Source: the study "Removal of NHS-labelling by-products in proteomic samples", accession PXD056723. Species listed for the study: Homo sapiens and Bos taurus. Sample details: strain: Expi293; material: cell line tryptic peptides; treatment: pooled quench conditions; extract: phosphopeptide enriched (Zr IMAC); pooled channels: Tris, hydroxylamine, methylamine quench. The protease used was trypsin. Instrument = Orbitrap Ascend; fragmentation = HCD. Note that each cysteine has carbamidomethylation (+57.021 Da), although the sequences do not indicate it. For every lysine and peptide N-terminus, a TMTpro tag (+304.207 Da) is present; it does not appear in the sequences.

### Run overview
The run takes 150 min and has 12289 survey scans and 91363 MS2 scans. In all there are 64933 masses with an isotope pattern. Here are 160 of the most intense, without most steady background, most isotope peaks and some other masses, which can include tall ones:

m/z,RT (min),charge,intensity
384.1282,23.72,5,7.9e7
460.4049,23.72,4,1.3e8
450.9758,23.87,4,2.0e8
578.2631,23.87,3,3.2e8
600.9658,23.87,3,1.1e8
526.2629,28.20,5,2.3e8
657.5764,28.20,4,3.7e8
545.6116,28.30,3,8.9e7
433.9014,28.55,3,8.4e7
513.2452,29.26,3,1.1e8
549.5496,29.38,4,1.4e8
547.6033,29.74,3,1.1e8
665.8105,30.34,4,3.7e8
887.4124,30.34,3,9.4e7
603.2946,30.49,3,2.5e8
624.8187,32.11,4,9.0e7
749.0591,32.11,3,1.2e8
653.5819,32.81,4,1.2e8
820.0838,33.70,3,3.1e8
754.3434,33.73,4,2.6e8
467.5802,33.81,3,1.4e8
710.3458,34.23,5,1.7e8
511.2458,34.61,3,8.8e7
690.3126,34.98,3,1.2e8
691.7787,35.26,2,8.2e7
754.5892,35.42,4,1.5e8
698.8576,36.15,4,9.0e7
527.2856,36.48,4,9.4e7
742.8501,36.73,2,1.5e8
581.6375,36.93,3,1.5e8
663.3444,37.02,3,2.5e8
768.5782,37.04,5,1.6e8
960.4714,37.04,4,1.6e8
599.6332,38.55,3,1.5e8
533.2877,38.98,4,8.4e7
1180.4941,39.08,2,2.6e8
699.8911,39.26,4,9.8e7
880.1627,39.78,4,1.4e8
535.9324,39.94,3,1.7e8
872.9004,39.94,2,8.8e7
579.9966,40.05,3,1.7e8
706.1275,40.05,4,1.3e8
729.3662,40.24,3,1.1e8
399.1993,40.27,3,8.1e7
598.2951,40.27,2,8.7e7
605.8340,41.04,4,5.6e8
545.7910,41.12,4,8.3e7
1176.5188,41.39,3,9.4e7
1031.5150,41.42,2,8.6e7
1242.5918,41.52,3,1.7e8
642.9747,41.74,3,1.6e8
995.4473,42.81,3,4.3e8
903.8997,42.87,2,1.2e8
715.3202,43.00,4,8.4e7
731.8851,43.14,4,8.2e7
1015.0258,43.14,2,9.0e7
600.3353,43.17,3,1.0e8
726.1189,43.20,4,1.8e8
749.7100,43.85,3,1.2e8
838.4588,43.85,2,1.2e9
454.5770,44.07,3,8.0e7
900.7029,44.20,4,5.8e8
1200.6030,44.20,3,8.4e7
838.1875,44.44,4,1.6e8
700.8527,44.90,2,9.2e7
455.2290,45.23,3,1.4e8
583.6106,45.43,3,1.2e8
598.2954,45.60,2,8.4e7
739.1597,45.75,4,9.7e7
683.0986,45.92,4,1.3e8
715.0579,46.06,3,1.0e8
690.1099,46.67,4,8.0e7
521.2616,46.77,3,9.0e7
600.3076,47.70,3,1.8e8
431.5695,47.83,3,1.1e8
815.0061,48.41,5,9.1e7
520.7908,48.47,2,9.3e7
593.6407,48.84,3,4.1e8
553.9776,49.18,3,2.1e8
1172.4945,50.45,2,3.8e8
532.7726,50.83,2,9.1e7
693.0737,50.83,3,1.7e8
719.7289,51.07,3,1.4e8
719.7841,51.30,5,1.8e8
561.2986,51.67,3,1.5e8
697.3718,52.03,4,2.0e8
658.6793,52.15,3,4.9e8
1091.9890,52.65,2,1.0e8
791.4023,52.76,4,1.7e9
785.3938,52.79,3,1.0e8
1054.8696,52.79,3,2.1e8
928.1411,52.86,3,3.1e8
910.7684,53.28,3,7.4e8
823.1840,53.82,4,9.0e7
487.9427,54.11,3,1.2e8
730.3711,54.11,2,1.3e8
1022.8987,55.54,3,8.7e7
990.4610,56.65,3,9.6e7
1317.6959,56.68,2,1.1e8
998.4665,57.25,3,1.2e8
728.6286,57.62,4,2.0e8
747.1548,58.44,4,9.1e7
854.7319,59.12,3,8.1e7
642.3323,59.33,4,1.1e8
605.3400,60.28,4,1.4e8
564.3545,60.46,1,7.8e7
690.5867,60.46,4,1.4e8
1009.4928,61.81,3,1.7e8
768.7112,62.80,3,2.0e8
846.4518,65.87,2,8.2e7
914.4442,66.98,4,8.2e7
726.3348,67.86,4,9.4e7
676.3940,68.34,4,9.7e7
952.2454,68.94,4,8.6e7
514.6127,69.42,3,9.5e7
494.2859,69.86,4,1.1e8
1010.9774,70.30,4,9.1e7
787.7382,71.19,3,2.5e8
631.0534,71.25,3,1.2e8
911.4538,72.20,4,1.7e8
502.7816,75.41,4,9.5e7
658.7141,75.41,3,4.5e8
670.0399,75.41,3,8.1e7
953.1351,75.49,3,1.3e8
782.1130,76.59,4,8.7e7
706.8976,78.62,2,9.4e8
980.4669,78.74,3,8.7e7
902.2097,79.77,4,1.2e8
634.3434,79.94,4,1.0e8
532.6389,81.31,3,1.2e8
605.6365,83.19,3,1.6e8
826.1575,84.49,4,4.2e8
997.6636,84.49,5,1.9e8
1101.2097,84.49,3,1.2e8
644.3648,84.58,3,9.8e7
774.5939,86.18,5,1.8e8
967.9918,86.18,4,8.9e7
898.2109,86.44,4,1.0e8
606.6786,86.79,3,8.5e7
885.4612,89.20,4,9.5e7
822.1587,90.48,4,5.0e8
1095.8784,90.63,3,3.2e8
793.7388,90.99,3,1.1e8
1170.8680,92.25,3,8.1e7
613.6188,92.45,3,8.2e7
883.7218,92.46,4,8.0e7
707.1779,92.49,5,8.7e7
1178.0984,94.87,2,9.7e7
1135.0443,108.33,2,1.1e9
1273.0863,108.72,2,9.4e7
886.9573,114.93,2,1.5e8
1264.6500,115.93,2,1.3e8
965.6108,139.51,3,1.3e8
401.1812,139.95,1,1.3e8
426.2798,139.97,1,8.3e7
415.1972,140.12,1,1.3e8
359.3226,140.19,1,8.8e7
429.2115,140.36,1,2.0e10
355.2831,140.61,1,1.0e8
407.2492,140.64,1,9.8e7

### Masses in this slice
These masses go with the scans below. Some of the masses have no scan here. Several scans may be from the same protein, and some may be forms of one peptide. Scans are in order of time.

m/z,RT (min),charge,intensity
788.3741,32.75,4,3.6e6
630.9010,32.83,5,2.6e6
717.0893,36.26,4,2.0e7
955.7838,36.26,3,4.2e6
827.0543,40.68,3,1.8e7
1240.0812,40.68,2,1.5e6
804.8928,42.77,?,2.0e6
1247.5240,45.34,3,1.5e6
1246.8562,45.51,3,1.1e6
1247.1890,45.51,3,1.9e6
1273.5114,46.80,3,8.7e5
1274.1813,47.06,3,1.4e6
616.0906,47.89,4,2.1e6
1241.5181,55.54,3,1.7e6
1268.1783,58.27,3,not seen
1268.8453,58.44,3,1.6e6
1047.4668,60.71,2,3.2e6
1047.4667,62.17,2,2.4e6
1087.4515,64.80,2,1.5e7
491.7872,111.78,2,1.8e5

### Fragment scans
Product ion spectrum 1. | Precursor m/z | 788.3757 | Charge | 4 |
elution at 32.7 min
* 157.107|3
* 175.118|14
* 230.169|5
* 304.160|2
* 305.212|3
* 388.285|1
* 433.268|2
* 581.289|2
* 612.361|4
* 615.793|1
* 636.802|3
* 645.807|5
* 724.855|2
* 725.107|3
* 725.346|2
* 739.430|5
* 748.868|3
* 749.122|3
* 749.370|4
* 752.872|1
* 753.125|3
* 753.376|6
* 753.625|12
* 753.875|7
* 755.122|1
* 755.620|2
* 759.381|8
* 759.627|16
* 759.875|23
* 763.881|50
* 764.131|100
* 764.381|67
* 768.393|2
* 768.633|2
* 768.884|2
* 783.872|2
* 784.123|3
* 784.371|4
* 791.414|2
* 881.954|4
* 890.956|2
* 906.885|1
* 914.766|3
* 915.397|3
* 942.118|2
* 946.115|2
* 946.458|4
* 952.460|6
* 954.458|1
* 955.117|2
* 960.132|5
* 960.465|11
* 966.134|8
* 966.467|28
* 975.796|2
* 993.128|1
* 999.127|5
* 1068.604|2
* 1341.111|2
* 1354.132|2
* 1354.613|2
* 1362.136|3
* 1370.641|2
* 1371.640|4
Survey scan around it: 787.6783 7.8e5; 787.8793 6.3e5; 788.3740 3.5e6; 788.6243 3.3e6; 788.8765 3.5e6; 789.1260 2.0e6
Annotated peaks: 175.118 y1, 304.160 y2, 581.289 y8++, 645.807 y9++, 433.268 b1, 791.414 b4, 612.361 b5++, 157.107 y1-H2O, 636.802 y9-H2O++, 915.397 y14-H3PO4++, 881.954 b10-H3PO4++, 946.458 b11-H3PO4++, 763.881 p-H3PO4++++, 783.872 p-H2O++++, 784.123 p-NH3++++, 305.212 whole tag, 764.131 p-H3PO4++++ iso1, 764.381 p-H3PO4++++ iso2, 784.371 p-NH3++++ iso1
Best candidate: QQTEKPES(ph)EDEWERTERER
Confidence in the match: fairly confident, 85%
Other candidates: none close
From: Pre-mRNA-splicing factor ATP-dependent RNA helicase DHX16 (DHX16, O60231)

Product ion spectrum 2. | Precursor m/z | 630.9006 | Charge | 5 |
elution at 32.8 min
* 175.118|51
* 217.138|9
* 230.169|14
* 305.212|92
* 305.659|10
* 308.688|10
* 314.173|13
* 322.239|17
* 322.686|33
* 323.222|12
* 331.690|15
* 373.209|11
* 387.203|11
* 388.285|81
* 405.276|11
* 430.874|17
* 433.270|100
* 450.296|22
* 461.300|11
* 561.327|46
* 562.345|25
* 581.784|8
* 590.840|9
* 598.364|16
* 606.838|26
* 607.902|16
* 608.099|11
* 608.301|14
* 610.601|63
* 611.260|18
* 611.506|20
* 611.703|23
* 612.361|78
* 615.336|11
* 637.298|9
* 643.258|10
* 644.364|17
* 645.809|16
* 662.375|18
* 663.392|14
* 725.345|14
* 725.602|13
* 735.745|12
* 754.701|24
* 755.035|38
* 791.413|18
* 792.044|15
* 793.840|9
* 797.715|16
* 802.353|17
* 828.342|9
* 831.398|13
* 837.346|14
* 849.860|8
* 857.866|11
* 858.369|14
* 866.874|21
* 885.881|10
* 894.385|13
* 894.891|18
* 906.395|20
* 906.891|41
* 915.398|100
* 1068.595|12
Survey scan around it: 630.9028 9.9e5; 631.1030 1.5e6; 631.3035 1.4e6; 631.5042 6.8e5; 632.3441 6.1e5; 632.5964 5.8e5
Same neutral mass as scan 1, in a different charge state and at about the same time. The peaks in common include scan 1's b1, b4, b5++, y1 and y9++.
Annotated peaks: 175.118 y1, 645.809 y9++, 430.874 y9+++, 643.258 y14+++, 433.270 b1, 561.327 b2, 662.375 b3, 791.413 b4, 612.361 b5++, 637.298 y9-NH3++, 802.353 y12-H3PO4++, 866.874 y13-H3PO4++, 915.398 y14-H3PO4++, 644.364 b3-H2O, 405.276 a1, 663.392 internal TEK, 305.212 whole tag
Best candidate: QQTEKPES(ph)EDEWERTERER
Confidence in the match: fairly confident, 95%
Other candidates: none close
From: Pre-mRNA-splicing factor ATP-dependent RNA helicase DHX16 (DHX16, O60231)

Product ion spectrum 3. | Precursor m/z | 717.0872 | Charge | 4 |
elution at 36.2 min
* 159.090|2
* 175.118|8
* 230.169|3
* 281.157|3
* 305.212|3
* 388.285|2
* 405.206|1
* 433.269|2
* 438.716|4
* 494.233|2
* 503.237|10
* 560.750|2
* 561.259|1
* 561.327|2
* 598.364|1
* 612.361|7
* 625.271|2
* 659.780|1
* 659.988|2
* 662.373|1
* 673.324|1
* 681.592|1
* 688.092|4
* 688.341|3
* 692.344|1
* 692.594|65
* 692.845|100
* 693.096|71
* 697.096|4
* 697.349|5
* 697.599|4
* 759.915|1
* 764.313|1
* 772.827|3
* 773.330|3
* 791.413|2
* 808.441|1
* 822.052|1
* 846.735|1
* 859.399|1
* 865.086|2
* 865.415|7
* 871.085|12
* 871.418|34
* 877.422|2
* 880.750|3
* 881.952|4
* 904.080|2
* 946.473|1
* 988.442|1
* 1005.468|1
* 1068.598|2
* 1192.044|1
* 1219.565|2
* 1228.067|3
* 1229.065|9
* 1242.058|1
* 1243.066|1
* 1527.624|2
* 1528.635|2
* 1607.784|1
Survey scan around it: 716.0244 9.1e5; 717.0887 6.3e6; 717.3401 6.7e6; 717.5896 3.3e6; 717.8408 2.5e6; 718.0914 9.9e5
Compared with scan 2, the neutral mass is about 285.15 Da lighter. Shared peaks include scan 2's b1, b2, b3, b4, b5++ and y1. Shifted by that mass, divided by the ion's charge: that scan's y9++ to 503.237 (y7++ here).
Annotated peaks: 175.118 y1, 405.206 y3, 281.157 y4++, 438.716 y6++, 1005.468 y7, 503.237 y7++, 560.750 y8++, 625.271 y9++, 433.269 b1, 561.327 b2, 662.373 b3, 791.413 b4, 612.361 b5++, 673.324 y5-NH3, 859.399 y6-NH3, 988.442 y7-NH3, 494.233 y7-H2O++, 659.780 y10-H3PO4++, 772.827 y12-H3PO4++, 759.915 b8-H3PO4++, 881.952 b10-H3PO4++, 946.473 b11-H3PO4++, 692.594 p-H3PO4++++, 159.090 Imm-W, 305.212 whole tag, 692.845 p-H3PO4++++ iso1, 693.096 p-H3PO4++++ iso2, 773.330 y12-H3PO4++ iso1
Best candidate: QQTEKPES(ph)EDEWERTER
Confidence in the match: confident, 99%
Other candidates: none close
From: Pre-mRNA-splicing factor ATP-dependent RNA helicase DHX16 (DHX16, O60231)

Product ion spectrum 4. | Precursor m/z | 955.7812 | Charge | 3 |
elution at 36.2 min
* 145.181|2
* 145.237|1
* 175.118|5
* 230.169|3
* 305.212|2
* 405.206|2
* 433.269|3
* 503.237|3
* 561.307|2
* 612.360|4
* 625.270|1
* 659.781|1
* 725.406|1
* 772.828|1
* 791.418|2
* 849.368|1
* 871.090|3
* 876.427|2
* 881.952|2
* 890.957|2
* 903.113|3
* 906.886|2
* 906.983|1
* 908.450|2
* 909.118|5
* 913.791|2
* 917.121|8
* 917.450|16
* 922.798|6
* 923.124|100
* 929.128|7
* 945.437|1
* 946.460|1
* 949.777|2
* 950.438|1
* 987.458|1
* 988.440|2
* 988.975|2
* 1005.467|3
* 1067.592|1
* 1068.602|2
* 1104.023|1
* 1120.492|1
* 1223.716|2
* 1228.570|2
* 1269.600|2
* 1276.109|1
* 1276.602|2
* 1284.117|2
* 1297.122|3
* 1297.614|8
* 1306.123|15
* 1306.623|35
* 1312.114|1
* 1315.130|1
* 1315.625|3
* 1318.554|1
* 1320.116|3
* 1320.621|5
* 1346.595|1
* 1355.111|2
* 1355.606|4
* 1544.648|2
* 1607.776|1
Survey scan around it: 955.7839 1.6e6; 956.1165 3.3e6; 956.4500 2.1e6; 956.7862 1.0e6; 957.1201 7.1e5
The same neutral mass as scan 3, in a different charge state and at about the same time. Shared peaks include scan 3's b1, b4, b5++, y1, y3, y7, y7++ and y9++.
Annotated peaks: 175.118 y1, 405.206 y3, 561.307 y4, 876.427 y6, 1005.467 y7, 503.237 y7++, 1120.492 y8, 625.270 y9++, 433.269 b1, 791.418 b4, 1223.716 b5, 612.360 b5++, 725.406 b7++, 987.458 y7-H2O, 988.440 y7-NH3, 1318.554 y10-H3PO4, 659.781 y10-H3PO4++, 1544.648 y12-H3PO4, 772.828 y12-H3PO4++, 988.975 y13-H3PO4++, 881.952 b10-H3PO4++, 1104.023 b13-H3PO4++, 1297.122 b16-H3PO4++, 923.124 p-H3PO4+++, 949.777 p-H2O+++, 305.212 whole tag, 1297.614 b16-H3PO4++ iso1
Best candidate: QQTEKPES(ph)EDEWERTER
Confidence in the match: confident, 99%
Other candidates: none close
From: Pre-mRNA-splicing factor ATP-dependent RNA helicase DHX16 (DHX16, O60231)

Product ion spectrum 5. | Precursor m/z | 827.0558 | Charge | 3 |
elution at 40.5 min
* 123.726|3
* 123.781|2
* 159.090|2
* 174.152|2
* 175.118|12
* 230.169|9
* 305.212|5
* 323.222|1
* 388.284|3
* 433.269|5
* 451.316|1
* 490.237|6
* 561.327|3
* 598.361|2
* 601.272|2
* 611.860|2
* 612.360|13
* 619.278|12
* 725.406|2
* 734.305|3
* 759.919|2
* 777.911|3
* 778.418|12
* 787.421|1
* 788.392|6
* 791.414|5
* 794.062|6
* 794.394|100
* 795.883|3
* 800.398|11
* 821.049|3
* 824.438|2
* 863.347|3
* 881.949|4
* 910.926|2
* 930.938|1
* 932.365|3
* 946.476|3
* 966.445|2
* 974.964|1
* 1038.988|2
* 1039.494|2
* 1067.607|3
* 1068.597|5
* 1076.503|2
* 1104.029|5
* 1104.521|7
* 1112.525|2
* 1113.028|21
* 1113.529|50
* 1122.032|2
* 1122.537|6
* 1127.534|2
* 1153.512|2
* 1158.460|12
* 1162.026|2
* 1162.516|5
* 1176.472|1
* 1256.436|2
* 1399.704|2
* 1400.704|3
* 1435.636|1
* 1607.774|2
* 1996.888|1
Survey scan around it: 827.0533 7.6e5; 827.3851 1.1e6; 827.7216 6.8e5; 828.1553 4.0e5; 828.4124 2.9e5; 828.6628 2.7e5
Relative to scan 3, the neutral mass is about 386.17 Da lighter. Shared peaks include that scan's b1, b2, b4, b5++ and y1.
Annotated peaks: 175.118 y1, 490.237 y3, 619.278 y4, 734.305 y5, 863.347 y6, 1256.436 y9, 433.269 b1, 561.327 b2, 791.414 b4, 612.360 b5++, 725.406 b7++, 930.938 b10++, 601.272 y4-H2O, 932.365 y7-H3PO4, 1158.460 y9-H3PO4, 795.883 y10-H3PO4++, 910.926 y12-H3PO4++, 974.964 y13-H3PO4++, 759.919 b8-H3PO4++, 800.398 b8-NH3++, 824.438 b9-H3PO4++, 881.949 b10-H3PO4++, 946.476 b11-H3PO4++, 1104.029 b13-H3PO4++, 794.394 p-H3PO4+++, 821.049 p-H2O+++, 159.090 Imm-W, 305.212 whole tag
Best candidate: QQTEKPES(ph)EDEWER
Confidence in the match: confident, 99%
Other candidates: none close
From: Pre-mRNA-splicing factor ATP-dependent RNA helicase DHX16 (DHX16, O60231)

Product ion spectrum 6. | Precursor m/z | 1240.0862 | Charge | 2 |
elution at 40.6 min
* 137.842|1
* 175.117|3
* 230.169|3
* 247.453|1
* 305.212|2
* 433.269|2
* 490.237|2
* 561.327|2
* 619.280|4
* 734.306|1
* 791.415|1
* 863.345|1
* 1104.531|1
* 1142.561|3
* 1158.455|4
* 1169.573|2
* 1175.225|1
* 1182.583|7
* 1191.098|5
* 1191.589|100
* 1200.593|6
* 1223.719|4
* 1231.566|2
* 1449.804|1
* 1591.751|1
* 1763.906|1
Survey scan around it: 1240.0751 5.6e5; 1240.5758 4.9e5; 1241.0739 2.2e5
Same neutral mass as scan 5, in a different charge state and at about the same time. Recurring here: scan 5's b1, b2, b4, y1, y3, y4, y5 and y6.
Annotated peaks: 175.117 y1, 490.237 y3, 619.280 y4, 734.306 y5, 863.345 y6, 433.269 b1, 561.327 b2, 791.415 b4, 1223.719 b5, 1449.804 b7, 1158.455 y9-H3PO4, 1231.566 p-NH3++, 305.212 whole tag
Best candidate: QQTEKPES(ph)EDEWER
Confidence in the match: confident, 99%
Other candidates: none close
From: Pre-mRNA-splicing factor ATP-dependent RNA helicase DHX16 (DHX16, O60231)

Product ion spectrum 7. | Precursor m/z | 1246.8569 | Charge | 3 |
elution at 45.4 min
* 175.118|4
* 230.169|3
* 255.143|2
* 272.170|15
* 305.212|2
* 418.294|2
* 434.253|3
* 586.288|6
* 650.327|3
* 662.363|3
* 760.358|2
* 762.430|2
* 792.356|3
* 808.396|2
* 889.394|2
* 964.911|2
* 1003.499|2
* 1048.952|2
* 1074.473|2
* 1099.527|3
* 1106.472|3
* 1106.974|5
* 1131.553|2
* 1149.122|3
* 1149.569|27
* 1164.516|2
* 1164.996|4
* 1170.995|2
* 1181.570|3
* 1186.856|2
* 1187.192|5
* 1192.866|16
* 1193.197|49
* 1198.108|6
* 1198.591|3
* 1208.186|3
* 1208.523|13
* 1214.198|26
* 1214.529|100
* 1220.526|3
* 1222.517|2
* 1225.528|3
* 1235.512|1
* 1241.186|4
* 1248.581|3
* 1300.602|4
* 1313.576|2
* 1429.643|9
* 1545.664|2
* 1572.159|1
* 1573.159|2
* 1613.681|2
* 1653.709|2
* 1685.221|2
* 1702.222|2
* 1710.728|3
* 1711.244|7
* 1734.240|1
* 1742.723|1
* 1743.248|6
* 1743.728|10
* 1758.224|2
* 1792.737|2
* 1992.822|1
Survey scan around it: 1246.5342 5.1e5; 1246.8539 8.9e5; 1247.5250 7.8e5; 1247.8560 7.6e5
Annotated peaks: 175.118 y1, 272.170 y2, 586.288 y5, 889.394 y8, 1099.527 y10, 1300.602 y13, 1429.643 y14, 434.253 b1, 650.327 b3, 808.396 b5, 792.356 b11++, 964.911 b14++, 255.143 y2-NH3, 1613.681 y16-H3PO4, 1792.737 y17-H2O, 1164.996 y22-H3PO4++, 1222.517 y23-H3PO4++, 1248.581 b9-CH4SO, 1048.952 b16-H3PO4++, 1106.472 b17-H3PO4++, 1170.995 b18-H3PO4++, 1685.221 b29-H3PO4++, 1214.198 p-H3PO4+++, 1225.528 p-CH4SO+++, 1241.186 p-NH3+++, 305.212 whole tag, 1106.974 b17-H3PO4++ iso1, 1214.529 p-H3PO4+++ iso1
Best candidate: ESESALM(ox)EDRDESEVS(ph)DEGGSPISSEGQEPR
Confidence in the match: fairly confident, 90%
Other candidates: ESESALM(ox)EDRDES(ph)EVSDEGGSPISSEGQEPR (doubtful, 5%)
From: Cyclin-G-associated kinase (GAK, O14976)

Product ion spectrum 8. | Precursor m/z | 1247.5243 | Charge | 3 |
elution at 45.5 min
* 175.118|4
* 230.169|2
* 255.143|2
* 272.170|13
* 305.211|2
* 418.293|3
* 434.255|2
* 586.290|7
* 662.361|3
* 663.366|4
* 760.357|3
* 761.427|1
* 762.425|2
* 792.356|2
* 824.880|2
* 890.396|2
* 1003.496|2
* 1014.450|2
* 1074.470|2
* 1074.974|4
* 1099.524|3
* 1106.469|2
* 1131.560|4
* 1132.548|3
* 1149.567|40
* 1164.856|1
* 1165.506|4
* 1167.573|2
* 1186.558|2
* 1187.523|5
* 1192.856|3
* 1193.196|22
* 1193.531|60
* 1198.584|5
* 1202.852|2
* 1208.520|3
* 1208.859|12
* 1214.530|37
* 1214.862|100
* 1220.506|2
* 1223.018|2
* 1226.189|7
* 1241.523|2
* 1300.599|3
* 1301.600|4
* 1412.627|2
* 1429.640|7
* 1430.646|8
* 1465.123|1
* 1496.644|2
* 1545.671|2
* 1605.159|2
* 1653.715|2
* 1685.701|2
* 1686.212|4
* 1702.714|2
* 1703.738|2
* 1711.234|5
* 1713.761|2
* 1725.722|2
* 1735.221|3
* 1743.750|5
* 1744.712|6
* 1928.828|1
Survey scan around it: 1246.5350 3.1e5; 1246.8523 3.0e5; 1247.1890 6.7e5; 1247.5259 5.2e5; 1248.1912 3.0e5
Annotated peaks: 175.118 y1, 272.170 y2, 586.290 y5, 1099.524 y10, 1186.558 y11, 1300.599 y13, 1429.640 y14, 434.255 b1, 792.356 b11++, 1928.828 b14, 1014.450 b15++, 255.143 y2-NH3, 1412.627 y14-NH3, 1106.469 b17-H3PO4++, 305.211 whole tag, 1301.600 y13 iso1, 1430.646 y14 iso1
Best candidate: ESESALM(ox)EDRDESEVS(ph)DEGGSPISSEGQEPR selected as M+2
Confidence in the match: leaning, 80%
Other candidates: ESESALM(ox)EDRDES(ph)EVSDEGGSPISSEGQEPR selected as M+2 (doubtful, 10%)
From: Cyclin-G-associated kinase (GAK, O14976)

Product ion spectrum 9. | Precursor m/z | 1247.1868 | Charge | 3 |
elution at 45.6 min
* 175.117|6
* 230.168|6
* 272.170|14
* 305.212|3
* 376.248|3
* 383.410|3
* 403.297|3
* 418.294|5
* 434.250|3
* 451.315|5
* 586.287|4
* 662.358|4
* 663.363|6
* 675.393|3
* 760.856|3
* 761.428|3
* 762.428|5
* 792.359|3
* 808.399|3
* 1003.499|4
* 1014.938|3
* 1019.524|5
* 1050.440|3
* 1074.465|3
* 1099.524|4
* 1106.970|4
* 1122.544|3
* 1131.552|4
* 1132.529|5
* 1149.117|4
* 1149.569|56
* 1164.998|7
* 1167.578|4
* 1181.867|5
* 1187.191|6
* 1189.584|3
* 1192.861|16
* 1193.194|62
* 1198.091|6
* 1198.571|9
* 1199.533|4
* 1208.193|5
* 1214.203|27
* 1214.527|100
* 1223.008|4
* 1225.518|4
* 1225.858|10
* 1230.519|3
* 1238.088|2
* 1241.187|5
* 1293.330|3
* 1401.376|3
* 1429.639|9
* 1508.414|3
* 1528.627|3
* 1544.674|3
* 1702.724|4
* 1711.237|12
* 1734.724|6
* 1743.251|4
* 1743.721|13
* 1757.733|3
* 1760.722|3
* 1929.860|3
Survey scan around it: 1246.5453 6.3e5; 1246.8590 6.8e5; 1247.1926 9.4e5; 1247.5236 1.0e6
Annotated peaks: 175.117 y1, 272.170 y2, 586.287 y5, 1099.524 y10, 1429.639 y14, 1544.674 y15, 434.250 b1, 808.399 b5, 792.359 b11++, 1164.998 y22-H3PO4++, 1214.203 p-H3PO4+++, 1225.518 p-CH4SO+++, 1241.187 p-NH3+++, 305.212 whole tag, 1214.527 p-H3PO4+++ iso1, 1225.858 p-CH4SO+++ iso1
Best candidate: ESESALM(ox)EDRDESEVS(ph)DEGGSPISSEGQEPR selected as M+1
Confidence in the match: tentative, 50%
Other candidates: ESESALM(ox)EDRDES(ph)EVSDEGGSPISSEGQEPR selected as M+1 (doubtful, 35%)
From: Cyclin-G-associated kinase (GAK, O14976)

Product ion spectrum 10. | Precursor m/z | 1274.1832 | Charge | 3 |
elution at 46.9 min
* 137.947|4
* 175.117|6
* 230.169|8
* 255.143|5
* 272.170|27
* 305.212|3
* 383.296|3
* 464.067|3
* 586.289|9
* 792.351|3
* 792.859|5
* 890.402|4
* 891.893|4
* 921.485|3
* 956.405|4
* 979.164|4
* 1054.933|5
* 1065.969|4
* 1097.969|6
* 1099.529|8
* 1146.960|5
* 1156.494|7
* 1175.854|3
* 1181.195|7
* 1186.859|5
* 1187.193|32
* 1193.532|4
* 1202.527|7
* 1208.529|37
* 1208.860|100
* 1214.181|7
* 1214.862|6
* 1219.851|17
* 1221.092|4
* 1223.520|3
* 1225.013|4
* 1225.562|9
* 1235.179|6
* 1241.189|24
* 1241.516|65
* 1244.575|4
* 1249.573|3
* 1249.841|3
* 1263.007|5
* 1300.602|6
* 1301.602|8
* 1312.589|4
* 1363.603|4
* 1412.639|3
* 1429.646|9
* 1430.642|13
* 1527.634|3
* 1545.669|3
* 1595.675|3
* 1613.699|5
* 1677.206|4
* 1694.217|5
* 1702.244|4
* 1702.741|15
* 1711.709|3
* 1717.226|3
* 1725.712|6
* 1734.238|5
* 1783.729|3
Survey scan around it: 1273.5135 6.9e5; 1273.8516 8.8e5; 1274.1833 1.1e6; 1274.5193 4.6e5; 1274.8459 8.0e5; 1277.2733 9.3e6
Annotated peaks: 175.117 y1, 272.170 y2, 586.289 y5, 1099.529 y10, 1300.602 y13, 1429.646 y14, 921.485 b6, 1312.589 b9, 792.351 b11++, 255.143 y2-NH3, 1225.562 y12-H2O, 1412.639 y14-NH3, 1527.634 y15-NH3, 1613.699 y16-H3PO4, 305.212 whole tag, 792.859 b11++ iso1, 1301.602 y13 iso1, 1430.642 y14 iso1
Best candidate: ESESALM(ox)EDRDES(ph)EVS(ph)DEGGSPISSEGQEPR selected as M+2
Confidence in the match: fairly confident, 85%
Other candidates: none close
From: Cyclin-G-associated kinase (GAK, O14976)

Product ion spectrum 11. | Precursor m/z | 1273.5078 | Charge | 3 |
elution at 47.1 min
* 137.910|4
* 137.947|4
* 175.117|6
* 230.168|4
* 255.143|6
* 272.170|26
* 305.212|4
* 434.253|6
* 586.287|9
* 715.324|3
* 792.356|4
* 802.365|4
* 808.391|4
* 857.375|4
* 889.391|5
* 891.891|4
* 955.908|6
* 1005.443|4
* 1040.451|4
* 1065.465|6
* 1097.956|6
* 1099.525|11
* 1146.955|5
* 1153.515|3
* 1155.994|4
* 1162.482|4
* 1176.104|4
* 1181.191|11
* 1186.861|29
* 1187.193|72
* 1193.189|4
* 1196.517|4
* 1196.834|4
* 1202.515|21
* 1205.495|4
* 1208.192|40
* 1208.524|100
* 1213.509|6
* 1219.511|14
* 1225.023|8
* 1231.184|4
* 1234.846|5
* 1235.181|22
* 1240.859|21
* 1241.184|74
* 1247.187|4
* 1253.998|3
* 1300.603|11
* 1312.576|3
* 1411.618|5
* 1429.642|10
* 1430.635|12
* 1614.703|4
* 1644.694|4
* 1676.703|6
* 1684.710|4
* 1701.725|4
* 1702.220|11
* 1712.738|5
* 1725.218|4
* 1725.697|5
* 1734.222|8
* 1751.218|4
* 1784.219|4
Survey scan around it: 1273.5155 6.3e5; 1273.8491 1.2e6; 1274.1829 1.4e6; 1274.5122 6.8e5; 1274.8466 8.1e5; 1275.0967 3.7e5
Relative to scan 7, this peptide measures about 79.95 Da heavier. The peaks in common include that scan's b11++, y1, y2, y5, y8, y10, y13 and y14.
Annotated peaks: 175.117 y1, 272.170 y2, 586.287 y5, 715.324 y6, 802.365 y7, 889.391 y8, 1099.525 y10, 1300.603 y13, 1429.642 y14, 434.253 b1, 808.391 b5, 1312.576 b9, 792.356 b11++, 1712.738 b12, 255.143 y2-NH3, 1411.618 y14-H2O, 955.908 b14-H3PO4++, 1005.443 b15-H3PO4++, 1240.859 p-H3PO4+++, 305.212 whole tag, 1241.184 p-H3PO4+++ iso1, 1430.635 y14 iso1
Best candidate: ESESALM(ox)EDRDES(ph)EVS(ph)DEGGSPISSEGQEPR
Confidence in the match: fairly confident, 90%
Other candidates: ESESALM(ox)EDRDES(ph)EVSDEGGS(ph)PISSEGQEPR (doubtful, 10%)
From: Cyclin-G-associated kinase (GAK, O14976)

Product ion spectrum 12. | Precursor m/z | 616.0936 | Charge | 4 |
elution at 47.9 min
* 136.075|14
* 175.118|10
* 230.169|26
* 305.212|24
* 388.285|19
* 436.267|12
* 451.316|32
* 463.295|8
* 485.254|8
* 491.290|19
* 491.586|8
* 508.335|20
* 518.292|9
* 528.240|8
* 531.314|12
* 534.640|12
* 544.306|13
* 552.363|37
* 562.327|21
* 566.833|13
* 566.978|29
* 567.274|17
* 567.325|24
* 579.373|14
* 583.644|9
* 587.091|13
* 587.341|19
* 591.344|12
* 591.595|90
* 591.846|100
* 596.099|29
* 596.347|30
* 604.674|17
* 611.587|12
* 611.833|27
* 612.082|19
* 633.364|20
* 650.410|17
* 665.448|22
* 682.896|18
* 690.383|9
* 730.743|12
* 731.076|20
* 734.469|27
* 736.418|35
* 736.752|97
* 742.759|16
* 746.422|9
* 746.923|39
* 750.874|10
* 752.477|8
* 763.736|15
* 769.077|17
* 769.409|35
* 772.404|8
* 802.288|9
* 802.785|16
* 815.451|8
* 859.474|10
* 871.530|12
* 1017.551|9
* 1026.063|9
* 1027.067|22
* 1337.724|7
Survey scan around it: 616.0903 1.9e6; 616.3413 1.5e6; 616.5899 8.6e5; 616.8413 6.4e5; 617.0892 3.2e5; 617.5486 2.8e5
Annotated peaks: 451.316 y1, 552.363 y2, 665.448 y3, 485.254 y5++, 491.290 b1, 562.327 b2, 633.364 b3, 690.383 b4, 682.896 b7++, 746.923 b8++, 815.451 b9++, 734.469 y4-H3PO4, 871.530 y5-H3PO4, 436.267 y5-H3PO4++, 463.295 a1, 591.595 p-H3PO4++++, 611.587 p-H2O++++, 611.833 p-NH3++++, 305.212 whole tag, 591.846 p-H3PO4++++ iso1, 612.082 p-NH3++++ iso1
Best candidate: WAAGQNKQHS(ph)ITK
Confidence in the match: confident, 99%
Other candidates: none close
From: Endothelial differentiation-related factor 1 (EDF1, O60869)

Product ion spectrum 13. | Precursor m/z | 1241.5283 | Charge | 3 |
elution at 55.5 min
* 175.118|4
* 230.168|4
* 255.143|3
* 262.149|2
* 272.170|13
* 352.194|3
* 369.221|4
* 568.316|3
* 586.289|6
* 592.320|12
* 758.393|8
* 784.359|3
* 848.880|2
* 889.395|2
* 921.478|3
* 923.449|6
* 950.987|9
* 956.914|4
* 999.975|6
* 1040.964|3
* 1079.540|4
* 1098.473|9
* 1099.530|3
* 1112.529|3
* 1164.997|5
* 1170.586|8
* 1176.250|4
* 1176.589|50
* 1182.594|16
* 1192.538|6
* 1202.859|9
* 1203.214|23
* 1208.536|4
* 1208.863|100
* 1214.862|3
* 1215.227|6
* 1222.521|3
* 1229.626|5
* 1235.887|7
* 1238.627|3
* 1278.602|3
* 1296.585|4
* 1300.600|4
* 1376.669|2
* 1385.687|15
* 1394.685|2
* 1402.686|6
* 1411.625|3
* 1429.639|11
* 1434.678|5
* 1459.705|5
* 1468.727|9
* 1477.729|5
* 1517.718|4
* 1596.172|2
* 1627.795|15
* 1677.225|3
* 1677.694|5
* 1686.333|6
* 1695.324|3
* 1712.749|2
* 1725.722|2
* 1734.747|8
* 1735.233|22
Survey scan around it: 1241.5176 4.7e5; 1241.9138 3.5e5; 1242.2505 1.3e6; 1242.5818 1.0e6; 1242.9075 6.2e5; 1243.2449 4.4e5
Against scan 7, the neutral mass is about 15.99 Da lighter. Shared peaks include scan 7's y1, y2, y5, y8, y10, y13 and y14. Moved by the same mass, divided by the ion's charge: scan 7's b11++ to 784.359, b14++ to 956.914.
Annotated peaks: 175.118 y1, 272.170 y2, 586.289 y5, 889.395 y8, 1099.530 y10, 1300.600 y13, 1429.639 y14, 921.478 b6, 1296.585 b9, 784.359 b11++, 848.880 b12++, 956.914 b14++, 255.143 y2-NH3, 1411.625 y14-H2O, 1712.749 y17-H3PO4, 1164.997 y22-H3PO4++, 1222.521 y23-H3PO4++, 1596.172 y30-H3PO4++, 1434.678 b10-H2O, 1040.964 b16-H3PO4++, 1098.473 b17-H3PO4++, 1677.225 b29-H3PO4++, 1725.722 b30-H3PO4++, 1208.863 p-H3PO4+++
Best candidate: ESESALMEDRDESEVS(ph)DEGGSPISSEGQEPR
Confidence in the match: fairly confident, 95%
Other candidates: none close
From: Cyclin-G-associated kinase (GAK, O14976)

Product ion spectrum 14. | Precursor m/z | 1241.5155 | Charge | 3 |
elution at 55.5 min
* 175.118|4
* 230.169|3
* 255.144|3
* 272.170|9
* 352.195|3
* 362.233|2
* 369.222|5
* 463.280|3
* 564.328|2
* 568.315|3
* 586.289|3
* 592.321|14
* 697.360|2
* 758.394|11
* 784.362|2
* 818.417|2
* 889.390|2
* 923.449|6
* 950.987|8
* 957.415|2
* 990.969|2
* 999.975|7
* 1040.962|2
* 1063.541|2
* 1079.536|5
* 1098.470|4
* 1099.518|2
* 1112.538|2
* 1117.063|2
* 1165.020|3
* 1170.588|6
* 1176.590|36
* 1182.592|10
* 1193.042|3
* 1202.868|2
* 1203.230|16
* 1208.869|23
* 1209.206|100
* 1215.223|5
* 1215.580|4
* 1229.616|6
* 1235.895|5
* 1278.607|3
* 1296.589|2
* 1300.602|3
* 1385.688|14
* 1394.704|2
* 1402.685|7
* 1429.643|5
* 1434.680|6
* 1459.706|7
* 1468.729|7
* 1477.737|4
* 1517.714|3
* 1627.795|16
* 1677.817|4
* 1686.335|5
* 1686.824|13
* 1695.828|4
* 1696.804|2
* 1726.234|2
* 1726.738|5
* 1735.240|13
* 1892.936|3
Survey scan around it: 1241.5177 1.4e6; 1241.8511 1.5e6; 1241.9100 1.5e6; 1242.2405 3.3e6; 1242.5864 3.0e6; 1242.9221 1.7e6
Annotated peaks: 175.118 y1, 272.170 y2, 586.289 y5, 889.390 y8, 1099.518 y10, 1300.602 y13, 1429.643 y14, 1296.589 b9, 784.362 b11++, 255.144 y2-NH3, 1165.020 y22-H3PO4++, 1434.680 b10-H2O, 1040.962 b16-H3PO4++, 1098.470 b17-H3PO4++, 1208.869 p-H3PO4+++
Best candidate: ESESALMEDRDESEVS(ph)DEGGSPISSEGQEPR
Confidence in the match: tentative, 50%
Other candidates: ESESALMEDRDES(ph)EVSDEGGSPISSEGQEPR (tentative, 40%)
From: Cyclin-G-associated kinase (GAK, O14976)

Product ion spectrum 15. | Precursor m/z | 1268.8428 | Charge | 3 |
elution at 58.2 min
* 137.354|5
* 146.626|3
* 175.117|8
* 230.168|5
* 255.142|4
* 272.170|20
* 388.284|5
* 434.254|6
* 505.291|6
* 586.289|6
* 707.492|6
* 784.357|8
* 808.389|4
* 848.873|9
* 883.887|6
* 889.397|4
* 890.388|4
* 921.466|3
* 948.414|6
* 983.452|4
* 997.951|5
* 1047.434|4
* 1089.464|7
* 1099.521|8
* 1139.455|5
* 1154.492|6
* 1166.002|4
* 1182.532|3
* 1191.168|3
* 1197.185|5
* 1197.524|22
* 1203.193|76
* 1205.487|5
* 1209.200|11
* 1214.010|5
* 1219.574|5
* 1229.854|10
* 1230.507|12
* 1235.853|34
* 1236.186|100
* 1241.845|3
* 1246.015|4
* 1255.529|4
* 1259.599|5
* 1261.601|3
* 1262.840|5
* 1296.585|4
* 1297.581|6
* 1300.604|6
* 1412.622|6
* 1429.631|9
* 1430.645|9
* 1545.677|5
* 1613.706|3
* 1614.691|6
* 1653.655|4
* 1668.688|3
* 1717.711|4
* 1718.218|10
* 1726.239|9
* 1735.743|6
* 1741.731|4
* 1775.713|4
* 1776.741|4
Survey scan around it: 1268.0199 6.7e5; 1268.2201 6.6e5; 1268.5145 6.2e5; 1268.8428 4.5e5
Annotated peaks: 175.117 y1, 272.170 y2, 586.289 y5, 889.397 y8, 1099.521 y10, 1300.604 y13, 1429.631 y14, 434.254 b1, 808.389 b5, 921.466 b6, 1296.585 b9, 784.357 b11++, 848.873 b12++, 255.142 y2-NH3, 1412.622 y14-NH3, 1613.706 y16-H3PO4, 1297.581 b9 iso1, 1430.645 y14 iso1
Best candidate: ESESALMEDRDES(ph)EVS(ph)DEGGSPISSEGQEPR selected as M+2
Confidence in the match: fairly confident, 85%
Other candidates: none close
From: Cyclin-G-associated kinase (GAK, O14976)

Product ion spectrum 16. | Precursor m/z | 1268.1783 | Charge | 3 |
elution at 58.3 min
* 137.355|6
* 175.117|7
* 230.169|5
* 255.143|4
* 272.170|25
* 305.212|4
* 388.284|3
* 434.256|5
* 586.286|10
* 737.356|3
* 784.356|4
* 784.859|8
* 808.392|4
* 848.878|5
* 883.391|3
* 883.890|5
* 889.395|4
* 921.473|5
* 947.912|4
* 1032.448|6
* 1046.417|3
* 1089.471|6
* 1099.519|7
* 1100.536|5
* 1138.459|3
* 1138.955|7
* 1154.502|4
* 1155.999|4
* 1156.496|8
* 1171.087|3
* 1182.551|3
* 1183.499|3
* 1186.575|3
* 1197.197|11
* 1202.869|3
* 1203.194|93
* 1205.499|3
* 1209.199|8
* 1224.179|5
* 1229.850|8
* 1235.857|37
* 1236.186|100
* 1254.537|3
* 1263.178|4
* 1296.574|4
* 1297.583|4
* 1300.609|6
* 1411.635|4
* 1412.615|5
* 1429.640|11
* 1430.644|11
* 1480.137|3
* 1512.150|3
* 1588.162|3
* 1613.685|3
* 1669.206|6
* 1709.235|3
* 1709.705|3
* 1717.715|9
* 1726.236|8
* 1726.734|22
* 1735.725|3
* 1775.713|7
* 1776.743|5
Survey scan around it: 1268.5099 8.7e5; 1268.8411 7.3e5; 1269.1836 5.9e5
Relative to scan 13, this peptide measures about 79.95 Da heavier. Shared peaks include that scan's b12++, y1, y2, y5, y8, y10, y13 and y14.
Annotated peaks: 175.117 y1, 272.170 y2, 586.286 y5, 889.395 y8, 1099.519 y10, 1186.575 y11, 1300.609 y13, 1429.640 y14, 434.256 b1, 737.356 b4, 808.392 b5, 921.473 b6, 1296.574 b9, 784.356 b11++, 848.878 b12++, 1046.417 b15++, 255.143 y2-NH3, 1411.635 y14-H2O, 1412.615 y14-NH3, 1613.685 y16-H3PO4, 883.391 b13-H3PO4++, 947.912 b14-H3PO4++, 1138.459 b17-H3PO4++, 305.212 whole tag, 784.859 b11++ iso1, 883.890 b13-H3PO4++ iso1, 1138.955 b17-H3PO4++ iso1, 1297.583 b9 iso1, 1430.644 y14 iso1
Best candidate: ESESALMEDRDES(ph)EVS(ph)DEGGSPISSEGQEPR
Confidence in the match: confident, 98%
Other candidates: none close
From: Cyclin-G-associated kinase (GAK, O14976)

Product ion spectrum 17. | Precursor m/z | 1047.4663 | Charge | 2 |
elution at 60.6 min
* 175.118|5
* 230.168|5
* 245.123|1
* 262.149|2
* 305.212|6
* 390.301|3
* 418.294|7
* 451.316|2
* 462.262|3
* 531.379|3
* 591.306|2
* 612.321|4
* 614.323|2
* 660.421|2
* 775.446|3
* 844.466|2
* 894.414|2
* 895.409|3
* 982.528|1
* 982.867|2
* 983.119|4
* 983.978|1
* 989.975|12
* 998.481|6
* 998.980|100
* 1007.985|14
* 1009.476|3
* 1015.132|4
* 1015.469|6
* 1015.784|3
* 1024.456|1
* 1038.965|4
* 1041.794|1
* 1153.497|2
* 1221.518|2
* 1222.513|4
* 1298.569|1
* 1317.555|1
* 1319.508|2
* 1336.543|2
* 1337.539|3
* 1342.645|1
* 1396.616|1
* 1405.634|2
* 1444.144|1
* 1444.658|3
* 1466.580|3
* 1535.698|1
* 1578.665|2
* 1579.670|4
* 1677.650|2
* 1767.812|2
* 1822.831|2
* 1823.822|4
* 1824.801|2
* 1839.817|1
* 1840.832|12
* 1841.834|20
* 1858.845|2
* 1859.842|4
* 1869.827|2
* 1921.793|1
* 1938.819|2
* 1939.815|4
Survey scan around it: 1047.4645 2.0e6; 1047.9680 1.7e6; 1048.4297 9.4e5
Annotated peaks: 175.118 y1, 262.149 y2, 462.262 y4, 591.306 y5, 894.414 y8, 418.294 b1, 531.379 b2, 660.421 b3, 775.446 b4, 245.123 y2-NH3, 1221.518 y11-H3PO4, 1336.543 y12-H3PO4, 1578.665 y14-H3PO4, 844.466 b5-H3PO4, 390.301 a1, 998.481 p-H3PO4++, 1038.965 p-NH3++, 305.212 whole tag, 1579.670 y14-H3PO4 iso1
Best candidate: LLEDS(ph)EESSEETVSR
Confidence in the match: fairly confident, 95%
Other candidates: none close
From: Pre-mRNA-splicing factor ATP-dependent RNA helicase DHX16 (DHX16, O60231)

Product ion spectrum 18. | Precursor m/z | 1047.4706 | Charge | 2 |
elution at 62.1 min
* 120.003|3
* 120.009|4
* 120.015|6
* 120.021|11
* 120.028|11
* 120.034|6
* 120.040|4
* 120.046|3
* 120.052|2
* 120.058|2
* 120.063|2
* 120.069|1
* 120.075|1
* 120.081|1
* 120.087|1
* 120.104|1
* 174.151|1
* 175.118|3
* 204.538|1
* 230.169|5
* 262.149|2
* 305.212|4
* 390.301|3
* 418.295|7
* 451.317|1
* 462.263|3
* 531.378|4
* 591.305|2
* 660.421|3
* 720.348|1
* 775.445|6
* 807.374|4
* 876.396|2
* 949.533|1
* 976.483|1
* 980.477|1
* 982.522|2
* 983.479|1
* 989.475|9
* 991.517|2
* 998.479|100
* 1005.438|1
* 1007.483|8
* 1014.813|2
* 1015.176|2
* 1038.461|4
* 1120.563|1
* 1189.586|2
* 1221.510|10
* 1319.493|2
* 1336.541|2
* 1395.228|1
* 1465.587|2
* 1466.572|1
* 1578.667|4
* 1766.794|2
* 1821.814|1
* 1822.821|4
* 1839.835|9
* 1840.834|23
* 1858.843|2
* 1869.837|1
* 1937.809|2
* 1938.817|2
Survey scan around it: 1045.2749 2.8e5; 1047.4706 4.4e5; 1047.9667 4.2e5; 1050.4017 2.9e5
Same precursor as scan 17. A modification may sit on another residue here, which would move the fragments between the two sites. Shared peaks include scan 17's b1, b2, b3, b4, y1, y2, y4 and y5.
Annotated peaks: 175.118 y1, 262.149 y2, 462.263 y4, 591.305 y5, 720.348 y6, 807.374 y7, 1319.493 y11, 418.295 b1, 531.378 b2, 660.421 b3, 775.445 b4, 991.517 b6, 1120.563 b7, 876.396 y8-H3PO4, 1005.438 y9-H3PO4, 1221.510 y11-H3PO4, 1336.541 y12-H3PO4, 1465.587 y13-H3PO4, 1578.667 y14-H3PO4, 1189.586 b8-H3PO4, 390.301 a1, 998.479 p-H3PO4++, 1038.461 p-H2O++, 305.212 whole tag
Best candidate: LLEDSEES(ph)SEETVSR
Confidence in the match: fairly confident, 95%
Other candidates: none close
From: Pre-mRNA-splicing factor ATP-dependent RNA helicase DHX16 (DHX16, O60231)

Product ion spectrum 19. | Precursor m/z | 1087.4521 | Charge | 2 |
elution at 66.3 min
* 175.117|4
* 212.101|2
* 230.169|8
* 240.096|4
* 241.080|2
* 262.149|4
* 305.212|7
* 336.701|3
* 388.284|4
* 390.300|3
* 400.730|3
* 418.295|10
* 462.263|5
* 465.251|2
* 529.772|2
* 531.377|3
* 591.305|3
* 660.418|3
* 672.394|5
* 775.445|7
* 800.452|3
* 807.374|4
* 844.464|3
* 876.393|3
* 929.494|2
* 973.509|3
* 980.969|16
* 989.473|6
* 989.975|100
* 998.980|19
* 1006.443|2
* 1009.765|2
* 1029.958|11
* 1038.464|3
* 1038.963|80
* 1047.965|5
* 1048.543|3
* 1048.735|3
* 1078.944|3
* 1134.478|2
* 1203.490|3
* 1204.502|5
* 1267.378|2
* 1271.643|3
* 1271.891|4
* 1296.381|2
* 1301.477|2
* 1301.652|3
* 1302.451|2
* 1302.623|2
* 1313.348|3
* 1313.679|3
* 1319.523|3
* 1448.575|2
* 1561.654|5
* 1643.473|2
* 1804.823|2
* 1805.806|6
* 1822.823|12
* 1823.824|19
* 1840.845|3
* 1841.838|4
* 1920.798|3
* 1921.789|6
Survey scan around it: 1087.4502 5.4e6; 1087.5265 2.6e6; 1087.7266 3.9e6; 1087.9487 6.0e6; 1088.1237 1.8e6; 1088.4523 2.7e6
Relative to scan 18, this peptide measures about 79.96 Da heavier. The peaks in common include scan 18's b2, b3, b4, y1, y2, y4, y5 and y7.
Annotated peaks: 175.117 y1, 262.149 y2, 462.263 y4, 591.305 y5, 807.374 y7, 418.295 b1, 531.377 b2, 660.418 b3, 775.445 b4, 876.393 y8-H3PO4, 1134.478 y10-H3PO4, 1301.477 y11-H3PO4, 844.464 b5-H3PO4, 973.509 b6-H3PO4, 390.300 a1, 1038.464 p-H3PO4++, 1078.944 p-NH3++, 305.212 whole tag
Best candidate: LLEDS(ph)EES(ph)SEETVSR
Confidence in the match: fairly confident, 85%
Other candidates: none close
From: Pre-mRNA-splicing factor ATP-dependent RNA helicase DHX16 (DHX16, O60231)

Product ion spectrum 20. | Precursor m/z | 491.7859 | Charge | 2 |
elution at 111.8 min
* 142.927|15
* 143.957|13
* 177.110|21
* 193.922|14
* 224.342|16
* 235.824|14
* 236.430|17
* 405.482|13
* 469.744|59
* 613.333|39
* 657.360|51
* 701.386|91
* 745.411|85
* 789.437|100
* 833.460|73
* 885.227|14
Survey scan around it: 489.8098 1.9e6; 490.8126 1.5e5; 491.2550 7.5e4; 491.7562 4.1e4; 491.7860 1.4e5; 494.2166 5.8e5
Annotated peaks: nothing assigned
Best candidate: no reliable match

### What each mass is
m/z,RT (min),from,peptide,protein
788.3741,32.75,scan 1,QQTEKPES(ph)EDEWERTERER,DHX16
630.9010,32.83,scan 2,QQTEKPES(ph)EDEWERTERER,DHX16
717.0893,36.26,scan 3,QQTEKPES(ph)EDEWERTER,DHX16
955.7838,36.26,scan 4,QQTEKPES(ph)EDEWERTER,DHX16
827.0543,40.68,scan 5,QQTEKPES(ph)EDEWER,DHX16
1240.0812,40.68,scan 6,QQTEKPES(ph)EDEWER,DHX16
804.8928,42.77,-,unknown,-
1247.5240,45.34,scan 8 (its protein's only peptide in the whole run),ESESALM(ox)EDRDESEVS(ph)DEGGSPISSEGQEPR selected as M+2 (site uncertain),GAK (rests on one peptide)
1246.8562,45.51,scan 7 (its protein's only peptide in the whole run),ESESALM(ox)EDRDESEVS(ph)DEGGSPISSEGQEPR (site uncertain),GAK (rests on one peptide)
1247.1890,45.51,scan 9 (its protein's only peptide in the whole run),ESESALM(ox)EDRDESEVS(ph)DEGGSPISSEGQEPR selected as M+1 (site uncertain),GAK (rests on one peptide)
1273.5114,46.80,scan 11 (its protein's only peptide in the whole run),ESESALM(ox)EDRDES(ph)EVS(ph)DEGGSPISSEGQEPR (site uncertain),GAK (rests on one peptide)
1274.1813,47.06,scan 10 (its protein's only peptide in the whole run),ESESALM(ox)EDRDES(ph)EVS(ph)DEGGSPISSEGQEPR selected as M+2,GAK (rests on one peptide)
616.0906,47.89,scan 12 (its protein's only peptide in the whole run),WAAGQNKQHS(ph)ITK,EDF1 (rests on one peptide)
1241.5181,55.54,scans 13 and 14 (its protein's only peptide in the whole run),ESESALMEDRDESEVS(ph)DEGGSPISSEGQEPR,GAK (rests on one peptide)
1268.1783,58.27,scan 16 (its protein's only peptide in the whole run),ESESALMEDRDES(ph)EVS(ph)DEGGSPISSEGQEPR,GAK (rests on one peptide)
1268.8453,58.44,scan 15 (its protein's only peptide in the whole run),ESESALMEDRDES(ph)EVS(ph)DEGGSPISSEGQEPR selected as M+2,GAK (rests on one peptide)
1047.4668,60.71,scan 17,LLEDS(ph)EESSEETVSR,DHX16
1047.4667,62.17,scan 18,LLEDSEES(ph)SEETVSR,DHX16
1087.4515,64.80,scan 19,LLEDS(ph)EES(ph)SEETVSR,DHX16
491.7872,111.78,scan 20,unknown,-

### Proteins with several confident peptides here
- Scans 1, 2, 3, 4, 5, 6, 17, 18 and 19: 4 peptides of Pre-mRNA-splicing factor ATP-dependent RNA helicase DHX16 (DHX16, O60231). These scans cover residues 99-113 and 153-171 of its 1041 residues.